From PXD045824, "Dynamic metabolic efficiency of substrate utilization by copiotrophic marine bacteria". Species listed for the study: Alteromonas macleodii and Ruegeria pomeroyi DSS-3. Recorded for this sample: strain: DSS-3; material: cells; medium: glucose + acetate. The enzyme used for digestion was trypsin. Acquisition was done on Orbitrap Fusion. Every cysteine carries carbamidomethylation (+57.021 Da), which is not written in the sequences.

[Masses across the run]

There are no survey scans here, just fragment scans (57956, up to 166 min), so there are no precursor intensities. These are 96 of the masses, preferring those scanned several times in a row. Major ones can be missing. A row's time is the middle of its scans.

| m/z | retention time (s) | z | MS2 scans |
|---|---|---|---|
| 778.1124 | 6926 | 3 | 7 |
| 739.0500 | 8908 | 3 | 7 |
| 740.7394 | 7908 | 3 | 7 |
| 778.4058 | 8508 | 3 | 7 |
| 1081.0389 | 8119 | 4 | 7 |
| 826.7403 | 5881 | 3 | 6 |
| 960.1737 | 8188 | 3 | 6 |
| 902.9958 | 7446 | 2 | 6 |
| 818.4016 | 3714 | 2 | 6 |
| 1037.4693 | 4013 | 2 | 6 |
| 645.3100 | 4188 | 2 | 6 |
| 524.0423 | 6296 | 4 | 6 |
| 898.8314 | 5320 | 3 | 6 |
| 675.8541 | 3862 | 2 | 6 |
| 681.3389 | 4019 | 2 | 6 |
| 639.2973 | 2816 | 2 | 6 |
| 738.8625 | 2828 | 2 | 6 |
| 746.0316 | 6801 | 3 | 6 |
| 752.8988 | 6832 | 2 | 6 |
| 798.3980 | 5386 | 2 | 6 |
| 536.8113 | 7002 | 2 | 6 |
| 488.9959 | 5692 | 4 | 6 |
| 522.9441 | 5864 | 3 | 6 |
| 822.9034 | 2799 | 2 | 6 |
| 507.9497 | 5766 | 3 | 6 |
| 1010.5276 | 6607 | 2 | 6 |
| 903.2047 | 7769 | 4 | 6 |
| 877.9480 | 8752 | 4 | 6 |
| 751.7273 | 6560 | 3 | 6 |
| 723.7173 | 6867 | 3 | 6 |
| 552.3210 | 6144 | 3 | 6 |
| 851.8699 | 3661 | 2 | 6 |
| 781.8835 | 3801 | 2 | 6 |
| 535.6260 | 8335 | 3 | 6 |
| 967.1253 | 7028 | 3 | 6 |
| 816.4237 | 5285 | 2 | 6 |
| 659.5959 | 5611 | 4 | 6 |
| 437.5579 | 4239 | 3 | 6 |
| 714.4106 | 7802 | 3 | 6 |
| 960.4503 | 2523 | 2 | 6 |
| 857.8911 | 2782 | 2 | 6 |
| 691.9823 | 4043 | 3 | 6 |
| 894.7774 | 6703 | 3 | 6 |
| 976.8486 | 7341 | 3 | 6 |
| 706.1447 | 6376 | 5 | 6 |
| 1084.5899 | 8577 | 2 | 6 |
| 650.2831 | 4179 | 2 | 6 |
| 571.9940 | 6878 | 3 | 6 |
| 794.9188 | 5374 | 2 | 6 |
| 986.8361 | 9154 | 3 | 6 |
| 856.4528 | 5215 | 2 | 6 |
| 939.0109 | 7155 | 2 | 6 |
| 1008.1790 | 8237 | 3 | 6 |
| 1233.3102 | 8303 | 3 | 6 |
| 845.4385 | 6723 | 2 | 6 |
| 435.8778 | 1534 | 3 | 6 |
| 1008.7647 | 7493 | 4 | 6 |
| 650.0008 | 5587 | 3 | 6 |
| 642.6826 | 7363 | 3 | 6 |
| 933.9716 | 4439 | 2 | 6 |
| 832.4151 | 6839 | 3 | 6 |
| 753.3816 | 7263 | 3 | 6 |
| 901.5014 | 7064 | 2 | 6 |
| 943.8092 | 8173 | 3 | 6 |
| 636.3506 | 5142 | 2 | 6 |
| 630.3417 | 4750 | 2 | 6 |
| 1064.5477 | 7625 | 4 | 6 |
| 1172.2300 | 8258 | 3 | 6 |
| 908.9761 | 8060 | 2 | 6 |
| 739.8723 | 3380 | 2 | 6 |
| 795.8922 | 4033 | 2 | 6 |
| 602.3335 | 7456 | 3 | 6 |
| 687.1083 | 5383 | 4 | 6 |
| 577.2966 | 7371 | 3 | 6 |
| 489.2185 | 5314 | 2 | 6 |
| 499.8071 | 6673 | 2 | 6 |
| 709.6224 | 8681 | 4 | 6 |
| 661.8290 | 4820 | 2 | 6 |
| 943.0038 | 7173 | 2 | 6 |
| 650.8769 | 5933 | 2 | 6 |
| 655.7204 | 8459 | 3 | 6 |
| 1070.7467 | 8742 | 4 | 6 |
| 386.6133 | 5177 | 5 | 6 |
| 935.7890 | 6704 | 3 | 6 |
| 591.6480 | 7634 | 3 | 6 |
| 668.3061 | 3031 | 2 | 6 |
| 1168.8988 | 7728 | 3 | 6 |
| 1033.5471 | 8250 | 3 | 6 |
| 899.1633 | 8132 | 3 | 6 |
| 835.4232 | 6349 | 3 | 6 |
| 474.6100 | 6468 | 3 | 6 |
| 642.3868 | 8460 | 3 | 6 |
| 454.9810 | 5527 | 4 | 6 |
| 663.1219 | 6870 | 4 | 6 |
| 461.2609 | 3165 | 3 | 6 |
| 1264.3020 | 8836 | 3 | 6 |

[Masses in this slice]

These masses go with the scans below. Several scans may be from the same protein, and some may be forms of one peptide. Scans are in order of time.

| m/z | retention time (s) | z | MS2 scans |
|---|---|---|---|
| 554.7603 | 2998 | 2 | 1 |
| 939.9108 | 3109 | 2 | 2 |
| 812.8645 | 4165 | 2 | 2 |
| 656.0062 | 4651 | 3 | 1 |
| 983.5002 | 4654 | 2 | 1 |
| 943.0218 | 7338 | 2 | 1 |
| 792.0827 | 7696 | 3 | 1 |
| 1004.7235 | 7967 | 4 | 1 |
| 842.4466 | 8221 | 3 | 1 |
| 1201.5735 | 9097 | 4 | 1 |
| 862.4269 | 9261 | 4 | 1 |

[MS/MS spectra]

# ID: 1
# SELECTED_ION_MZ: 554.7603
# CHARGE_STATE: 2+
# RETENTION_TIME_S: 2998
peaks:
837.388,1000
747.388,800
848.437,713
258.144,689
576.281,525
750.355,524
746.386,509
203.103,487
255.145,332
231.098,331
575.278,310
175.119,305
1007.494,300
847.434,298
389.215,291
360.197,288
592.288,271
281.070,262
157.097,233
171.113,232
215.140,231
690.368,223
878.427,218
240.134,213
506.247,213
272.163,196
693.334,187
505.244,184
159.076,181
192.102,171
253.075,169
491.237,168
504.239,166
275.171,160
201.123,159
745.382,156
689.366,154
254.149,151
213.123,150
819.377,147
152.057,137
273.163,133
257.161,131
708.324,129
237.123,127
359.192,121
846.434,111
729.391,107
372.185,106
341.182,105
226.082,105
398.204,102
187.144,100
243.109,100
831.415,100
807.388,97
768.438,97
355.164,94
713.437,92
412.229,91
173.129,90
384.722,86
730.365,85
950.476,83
First choice: TEAVDDMTVK 90%
Protein: Peptide/opine/nickel uptake family ABC transporter, periplasmic substrate-binding protein (SPO2554, Q5LQD6)
Marked peaks: a2+ 203.103 | b2+ 231.098 | y9++ 504.239 | y6+ 708.324 | y7+ 807.388 | y8+ 878.427

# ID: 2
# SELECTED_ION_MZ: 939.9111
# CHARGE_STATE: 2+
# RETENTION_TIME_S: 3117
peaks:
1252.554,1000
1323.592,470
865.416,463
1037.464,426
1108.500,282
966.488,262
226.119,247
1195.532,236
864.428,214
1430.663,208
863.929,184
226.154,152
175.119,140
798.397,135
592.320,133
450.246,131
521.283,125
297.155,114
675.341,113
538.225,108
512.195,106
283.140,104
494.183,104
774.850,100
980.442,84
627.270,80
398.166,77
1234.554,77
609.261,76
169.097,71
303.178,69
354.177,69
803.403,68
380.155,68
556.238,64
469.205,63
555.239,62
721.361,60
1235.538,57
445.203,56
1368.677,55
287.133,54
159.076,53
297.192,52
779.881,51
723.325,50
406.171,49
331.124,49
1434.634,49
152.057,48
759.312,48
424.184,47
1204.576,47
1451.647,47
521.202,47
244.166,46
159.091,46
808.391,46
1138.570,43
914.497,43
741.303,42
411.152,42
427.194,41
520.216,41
First choice: SADGPQAGSAGDGSEAAFQR 99%
Protein: Ribose ABC transporter, periplasmic ribose-binding protein (SPOA0256, Q5LKX3)
Marked peaks: b2+ 159.076 | y1+ 175.119 | internal PQ 226.119 | internal GPQ 283.140 | internal AGSA 287.133 | internal PQA 297.155 | y2+ 303.178 | b4+ 331.124 | internal GPQA 354.177 | internal DGPQ 398.166 | y3+ 450.246 | y4+ 521.283 | b6-H2O+ 538.225 | b6+ 556.238 | y5+ 592.320 | b7-H2O+ 609.261 | b7+ 627.270 | y6+ 721.361 | y16++ 774.850 | y7+ 808.391 | y8+ 865.416 | y9+ 980.442 | y10+ 1037.464 | y11+ 1108.500 | y12+ 1195.532 | y13-H2O+ 1234.554 | y13-NH3+ 1235.538 | y13+ 1252.554 | y14+ 1323.592 | y15-NH3+ 1434.634 | y15+ 1451.647

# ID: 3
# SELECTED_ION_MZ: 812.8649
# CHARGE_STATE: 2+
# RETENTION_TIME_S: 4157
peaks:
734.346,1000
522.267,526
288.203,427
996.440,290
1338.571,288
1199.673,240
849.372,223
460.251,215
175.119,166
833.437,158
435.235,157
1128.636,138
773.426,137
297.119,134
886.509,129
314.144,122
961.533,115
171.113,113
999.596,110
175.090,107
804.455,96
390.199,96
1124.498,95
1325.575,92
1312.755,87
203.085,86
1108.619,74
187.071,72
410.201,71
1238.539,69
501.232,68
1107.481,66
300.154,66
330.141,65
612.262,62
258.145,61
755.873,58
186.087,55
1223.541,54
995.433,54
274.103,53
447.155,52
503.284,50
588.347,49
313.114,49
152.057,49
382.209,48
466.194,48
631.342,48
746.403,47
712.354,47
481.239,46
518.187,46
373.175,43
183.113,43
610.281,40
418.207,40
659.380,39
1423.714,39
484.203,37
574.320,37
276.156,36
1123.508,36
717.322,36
First choice: LGESNQFDPDSPYR 99%
Protein: Ribose ABC transporter, periplasmic ribose-binding protein (SPOA0256, Q5LKX3)
Marked peaks: b2+ 171.113 | y1+ 175.119 | internal GE 187.071 | internal GES 274.103 | b3+ 300.154 | internal SNQ 330.141 | y3-NH3+ 418.207 | y3+ 435.235 | b5-NH3+ 484.203 | b5+ 501.232 | y4+ 522.267 | b6-NH3+ 612.262 | y6-NH3+ 717.322 | y6+ 734.346 | y7+ 849.372 | y8+ 996.440 | y9-NH3+ 1107.481 | y9+ 1124.498 | y10+ 1238.539 | y11+ 1325.575
Probable second peptide in the scan: AMEDAFKSTAALNEK (2+), giving b2+ 203.085 | y2+ 276.156 | y3+ 390.199 | b4+ 447.155 | y4+ 503.284 | b5+ 518.187 | y5+ 574.320 | y7+ 746.403 | y8+ 833.437 | y9+ 961.533 | b11+ 1123.508

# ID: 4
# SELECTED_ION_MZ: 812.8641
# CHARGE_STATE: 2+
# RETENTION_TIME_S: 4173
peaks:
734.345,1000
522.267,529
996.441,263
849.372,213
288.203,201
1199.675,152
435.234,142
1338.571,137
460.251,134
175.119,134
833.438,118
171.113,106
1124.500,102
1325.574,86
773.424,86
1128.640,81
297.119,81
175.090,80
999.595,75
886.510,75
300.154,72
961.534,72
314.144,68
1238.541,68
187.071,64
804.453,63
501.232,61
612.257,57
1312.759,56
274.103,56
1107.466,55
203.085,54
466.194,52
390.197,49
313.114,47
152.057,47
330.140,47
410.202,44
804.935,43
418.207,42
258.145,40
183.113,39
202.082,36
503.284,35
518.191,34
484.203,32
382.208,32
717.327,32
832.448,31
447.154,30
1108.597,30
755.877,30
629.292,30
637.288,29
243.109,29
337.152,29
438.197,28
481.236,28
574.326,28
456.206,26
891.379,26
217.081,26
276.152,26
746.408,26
Same precursor as scan 3 and at about the same time. Shared peaks include that scan's y3+, y4+, y6+, y7+, y8+, y9+, y10+ and y11+.
First choice: LGESNQFDPDSPYR 99%
Protein: Ribose ABC transporter, periplasmic ribose-binding protein (SPOA0256, Q5LKX3)
Marked peaks: b2+ 171.113 | y1+ 175.119 | internal GE 187.071 | internal SN 202.082 | internal ES 217.081 | internal NQ 243.109 | internal GES 274.103 | b3+ 300.154 | internal SNQ 330.140 | y3-NH3+ 418.207 | y3+ 435.234 | b5-NH3+ 484.203 | b5+ 501.232 | y4+ 522.267 | b6-NH3+ 612.257 | b6+ 629.292 | y5+ 637.288 | y6+ 734.345 | y7+ 849.372 | b8+ 891.379 | y8+ 996.441 | y9-NH3+ 1107.466 | y9+ 1124.500 | y10+ 1238.541 | y11+ 1325.574
Probable second peptide in the scan: AMEDAFKSTAALNEK (2+), giving b2+ 203.085 | y3+ 390.197 | b4+ 447.154 | y4+ 503.284 | b5+ 518.191 | y7+ 746.408 | y8+ 833.438 | y9+ 961.534 | y10+ 1108.597

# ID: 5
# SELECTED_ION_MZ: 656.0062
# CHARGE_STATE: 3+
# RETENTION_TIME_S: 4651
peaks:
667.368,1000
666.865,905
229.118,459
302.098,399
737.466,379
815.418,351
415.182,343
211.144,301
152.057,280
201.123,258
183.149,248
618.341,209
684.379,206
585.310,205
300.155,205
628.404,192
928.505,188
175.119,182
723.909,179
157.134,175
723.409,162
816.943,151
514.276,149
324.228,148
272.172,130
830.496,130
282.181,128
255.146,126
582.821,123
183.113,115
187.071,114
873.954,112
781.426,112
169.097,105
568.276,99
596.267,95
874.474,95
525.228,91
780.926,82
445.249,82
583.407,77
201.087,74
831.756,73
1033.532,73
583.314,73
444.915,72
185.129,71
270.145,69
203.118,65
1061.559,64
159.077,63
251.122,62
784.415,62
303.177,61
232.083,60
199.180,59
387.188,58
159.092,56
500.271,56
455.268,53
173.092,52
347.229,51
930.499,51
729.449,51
First choice: AIQGEACSGYVTTPALVTK 90%
Protein: Ribose ABC transporter, periplasmic ribose-binding protein (SPOA0256, Q5LKX3)
Marked peaks: a2+ 157.134 | b2+ 185.129 | y3+ 347.229 | y6+ 628.404 | y7+ 729.449 | y8+ 830.496

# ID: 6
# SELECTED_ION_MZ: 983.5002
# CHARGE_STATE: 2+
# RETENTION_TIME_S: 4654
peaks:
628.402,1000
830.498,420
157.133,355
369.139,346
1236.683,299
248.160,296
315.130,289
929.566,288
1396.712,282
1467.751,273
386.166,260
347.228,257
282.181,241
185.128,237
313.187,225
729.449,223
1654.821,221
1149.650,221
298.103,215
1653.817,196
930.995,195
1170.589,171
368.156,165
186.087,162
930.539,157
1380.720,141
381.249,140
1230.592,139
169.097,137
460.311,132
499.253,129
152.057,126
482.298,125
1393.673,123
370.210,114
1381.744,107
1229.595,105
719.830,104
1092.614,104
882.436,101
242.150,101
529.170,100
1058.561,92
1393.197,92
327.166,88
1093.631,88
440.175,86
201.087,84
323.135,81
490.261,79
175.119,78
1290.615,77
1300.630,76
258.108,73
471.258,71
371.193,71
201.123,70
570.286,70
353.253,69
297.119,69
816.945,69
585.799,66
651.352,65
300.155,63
The same neutral mass as scan 5, at another charge and at about the same time. Recurring here: that scan's b2+, y3+, y6+, y7+ and y8+.
First choice: AIQGEACSGYVTTPALVTK 99%
Protein: Ribose ABC transporter, periplasmic ribose-binding protein (SPOA0256, Q5LKX3)
Marked peaks: a2+ 157.133 | internal PA 169.097 | b2+ 185.128 | internal QG 186.087 | internal EA 201.087 | internal VT 201.123 | y2+ 248.160 | internal GEA 258.108 | internal PAL 282.181 | internal QGE-H2O 297.119 | internal TTP 300.155 | b3+ 313.187 | internal QGE 315.130 | y3+ 347.228 | b4+ 370.210 | internal TTPA 371.193 | internal PALV 381.249 | internal QGEA 386.166 | y4+ 460.311 | a5+ 471.258 | internal PALVT 482.298 | b5+ 499.253 | b6+ 570.286 | y6+ 628.402 | y7+ 729.449 | y8+ 830.498 | y17-H2O++ 882.436 | y9+ 929.566 | y11+ 1149.650 | y12+ 1236.683 | y13+ 1396.712 | y14+ 1467.751 | y16+ 1653.817 | y16+ isotope 1654.821
Probable second peptide in the scan: AAVDSGYAPNDWQVGQTGK (2+), giving b3+ 242.150 | y5+ 490.261 | y11+ 1229.595 | y12+ 1300.630

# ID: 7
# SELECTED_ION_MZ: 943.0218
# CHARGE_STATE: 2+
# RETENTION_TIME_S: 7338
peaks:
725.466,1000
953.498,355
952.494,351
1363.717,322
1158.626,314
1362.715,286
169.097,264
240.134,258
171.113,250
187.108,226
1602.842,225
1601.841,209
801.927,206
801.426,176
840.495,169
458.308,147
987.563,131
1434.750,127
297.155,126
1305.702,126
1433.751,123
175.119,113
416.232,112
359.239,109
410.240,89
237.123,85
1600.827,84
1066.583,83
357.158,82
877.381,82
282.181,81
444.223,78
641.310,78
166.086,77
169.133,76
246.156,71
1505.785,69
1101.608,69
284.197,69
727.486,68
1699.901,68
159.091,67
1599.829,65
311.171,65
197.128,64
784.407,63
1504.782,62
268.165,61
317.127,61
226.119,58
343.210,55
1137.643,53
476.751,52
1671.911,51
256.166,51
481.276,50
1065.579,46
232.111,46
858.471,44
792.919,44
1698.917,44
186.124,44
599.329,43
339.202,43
First choice: AVLPAAGFGNFDPAVVIAR 99%
Protein: Glutamate-1-semialdehyde 2,1-aminomutase (hemL, Q5LT17)
Marked peaks: internal PA 169.097 | b2+ 171.113 | y1+ 175.119 | internal PAA 240.134 | y2+ 246.156 | internal PAV 268.165 | internal LPA 282.181 | b3+ 284.197 | internal PAAG 297.155 | y3+ 359.239 | internal PAAGF 444.223 | y4+ 458.308 | y7+ 725.466 | y16-NH3++ 792.919 | y16++ 801.426 | y16++ isotope 801.927 | y8+ 840.495 | y9+ 987.563 | y10+ 1101.608 | y11+ 1158.626 | y12+ 1305.702 | y13+ 1362.715 | y13+ isotope 1363.717 | y14+ 1433.751 | y14+ isotope 1434.750 | y15+ 1504.782 | y15+ isotope 1505.785 | y16+ 1601.841 | y16+ isotope 1602.842

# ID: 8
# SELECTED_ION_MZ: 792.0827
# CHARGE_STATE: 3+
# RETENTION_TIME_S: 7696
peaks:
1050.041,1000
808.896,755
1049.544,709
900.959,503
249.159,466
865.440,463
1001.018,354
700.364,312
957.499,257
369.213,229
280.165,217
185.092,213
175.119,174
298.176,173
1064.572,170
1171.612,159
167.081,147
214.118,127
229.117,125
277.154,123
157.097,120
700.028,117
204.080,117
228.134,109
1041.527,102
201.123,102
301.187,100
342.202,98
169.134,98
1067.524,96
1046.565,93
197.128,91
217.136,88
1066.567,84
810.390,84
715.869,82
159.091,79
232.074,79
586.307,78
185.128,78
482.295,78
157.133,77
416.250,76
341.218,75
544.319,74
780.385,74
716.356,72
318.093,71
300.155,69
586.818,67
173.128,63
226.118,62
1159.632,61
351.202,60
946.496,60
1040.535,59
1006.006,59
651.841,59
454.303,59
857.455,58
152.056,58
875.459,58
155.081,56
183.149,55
First choice: LYPSLALGEEELERTEAALNR 99%
Protein: Glutamate-1-semialdehyde 2,1-aminomutase (hemL, Q5LT17)
Marked peaks: internal PS-CO 157.097 | internal LA-CO 157.133 | internal PS-H2O 167.081 | internal SL-CO 173.128 | y1+ 175.119 | internal PS 185.092 | internal LA 185.128 | internal SL 201.123 | internal LN 228.134 | a2+ 249.159 | b2+ 277.154 | internal PSL-H2O 280.165 | internal PSL 298.176 | internal LGE 300.155 | internal PSLA 369.213 | internal PSLAL 482.295 | y5+ 544.319 | y10++ 586.818 | y19+++ 700.028 | y12++ 715.869 | y13++ 780.385 | y14++ 808.896 | y15++ 865.440 | y16++ 900.959 | y17++ 957.499 | y18++ 1001.018 | y19-H2O++ 1040.535 | y19++ 1049.544 | y19++ isotope 1050.041

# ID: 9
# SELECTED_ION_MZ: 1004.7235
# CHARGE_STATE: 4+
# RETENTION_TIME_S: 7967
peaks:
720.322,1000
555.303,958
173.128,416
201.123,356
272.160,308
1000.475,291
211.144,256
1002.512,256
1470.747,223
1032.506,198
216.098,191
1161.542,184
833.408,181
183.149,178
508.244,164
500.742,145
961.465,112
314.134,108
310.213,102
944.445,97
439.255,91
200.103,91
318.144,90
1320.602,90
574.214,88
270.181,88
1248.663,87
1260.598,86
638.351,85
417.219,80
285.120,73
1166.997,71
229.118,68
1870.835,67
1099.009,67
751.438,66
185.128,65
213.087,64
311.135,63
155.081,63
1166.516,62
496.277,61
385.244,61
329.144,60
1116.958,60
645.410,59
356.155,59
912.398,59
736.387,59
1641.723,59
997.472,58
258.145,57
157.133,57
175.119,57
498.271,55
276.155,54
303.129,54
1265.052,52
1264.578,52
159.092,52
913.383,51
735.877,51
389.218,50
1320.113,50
First choice: none found

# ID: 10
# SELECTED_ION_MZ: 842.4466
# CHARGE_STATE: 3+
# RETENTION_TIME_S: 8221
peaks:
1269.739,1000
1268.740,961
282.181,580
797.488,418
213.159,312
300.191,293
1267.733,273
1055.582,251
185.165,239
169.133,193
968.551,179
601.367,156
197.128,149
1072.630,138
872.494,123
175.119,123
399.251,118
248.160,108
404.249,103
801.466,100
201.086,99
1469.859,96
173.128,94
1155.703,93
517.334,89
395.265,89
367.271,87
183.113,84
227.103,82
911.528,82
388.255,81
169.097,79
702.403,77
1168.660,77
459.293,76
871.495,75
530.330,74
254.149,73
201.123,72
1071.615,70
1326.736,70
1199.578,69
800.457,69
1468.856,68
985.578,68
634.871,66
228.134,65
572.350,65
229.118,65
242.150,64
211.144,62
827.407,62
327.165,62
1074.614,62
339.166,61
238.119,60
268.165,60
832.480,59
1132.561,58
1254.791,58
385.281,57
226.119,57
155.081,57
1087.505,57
First choice: GAVGGEGWLMQLGTLSGNPVAAAAGLK 99%
Protein: Glutamate-1-semialdehyde 2,1-aminomutase (hemL, Q5LT17)
Marked peaks: b3+ 228.134 | internal VAA 242.150 | internal PVA 268.165 | y3-NH3+ 300.191 | y4+ 388.255 | y9++ 399.251 | y5+ 459.293 | y6+ 530.330 | y7+ 601.367 | y9+ 797.488 | b9+ 827.407 | y10+ 911.528 | y11+ 968.551 | y12+ 1055.582 | y13+ 1168.660 | b12+ 1199.578 | y15+ 1326.736

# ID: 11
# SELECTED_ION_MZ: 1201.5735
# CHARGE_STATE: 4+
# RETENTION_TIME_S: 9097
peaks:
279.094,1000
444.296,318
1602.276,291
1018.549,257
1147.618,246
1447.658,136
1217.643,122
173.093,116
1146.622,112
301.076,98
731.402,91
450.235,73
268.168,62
First choice: no confident match

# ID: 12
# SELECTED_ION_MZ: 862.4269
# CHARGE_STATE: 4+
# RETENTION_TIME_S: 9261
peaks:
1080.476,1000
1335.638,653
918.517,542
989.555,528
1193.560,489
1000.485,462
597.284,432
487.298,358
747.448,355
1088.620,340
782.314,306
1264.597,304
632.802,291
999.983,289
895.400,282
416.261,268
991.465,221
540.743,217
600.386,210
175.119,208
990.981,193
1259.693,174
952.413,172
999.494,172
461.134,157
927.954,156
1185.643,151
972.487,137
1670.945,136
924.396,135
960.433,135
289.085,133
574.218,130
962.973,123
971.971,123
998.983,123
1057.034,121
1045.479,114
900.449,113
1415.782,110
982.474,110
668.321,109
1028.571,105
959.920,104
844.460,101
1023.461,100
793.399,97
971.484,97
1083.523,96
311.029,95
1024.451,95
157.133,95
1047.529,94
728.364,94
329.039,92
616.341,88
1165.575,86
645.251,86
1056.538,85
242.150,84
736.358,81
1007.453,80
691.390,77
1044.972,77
First choice: unknown

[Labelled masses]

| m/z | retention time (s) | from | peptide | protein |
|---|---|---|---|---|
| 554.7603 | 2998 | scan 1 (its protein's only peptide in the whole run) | TEAVDDMTVK | Peptide/opine/nickel uptake family ABC transporter, periplasmic substrate-binding protein (Q5LQD6) (rests on one peptide) |
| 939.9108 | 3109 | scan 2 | SADGPQAGSAGDGSEAAFQR | Ribose ABC transporter, periplasmic ribose-binding protein (Q5LKX3) |
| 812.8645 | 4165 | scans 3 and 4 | LGESNQFDPDSPYR | Ribose ABC transporter, periplasmic ribose-binding protein (Q5LKX3) |
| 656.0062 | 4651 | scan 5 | AIQGEACSGYVTTPALVTK | Ribose ABC transporter, periplasmic ribose-binding protein (Q5LKX3) |
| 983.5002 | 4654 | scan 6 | AIQGEACSGYVTTPALVTK | Ribose ABC transporter, periplasmic ribose-binding protein (Q5LKX3) |
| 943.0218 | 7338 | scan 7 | AVLPAAGFGNFDPAVVIAR | hemL |
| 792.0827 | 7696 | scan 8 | LYPSLALGEEELERTEAALNR | hemL |
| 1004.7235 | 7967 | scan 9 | no label | - |
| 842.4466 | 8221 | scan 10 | GAVGGEGWLMQLGTLSGNPVAAAAGLK | hemL |
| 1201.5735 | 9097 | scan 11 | no label | - |
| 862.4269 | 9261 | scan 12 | no label | - |

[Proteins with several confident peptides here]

- Scans 2, 3, 4, 5 and 6: 3 peptides of Ribose ABC transporter, periplasmic ribose-binding protein (SPOA0256, Q5LKX3). These scans cover residues 254-273, 302-320 and 326-339 of its 348 residues.
- Scans 7, 8 and 10: 3 peptides of Glutamate-1-semialdehyde 2,1-aminomutase (hemL, Q5LT17). These scans cover residues 16-34, 284-310 and 397-417 of its 424 residues.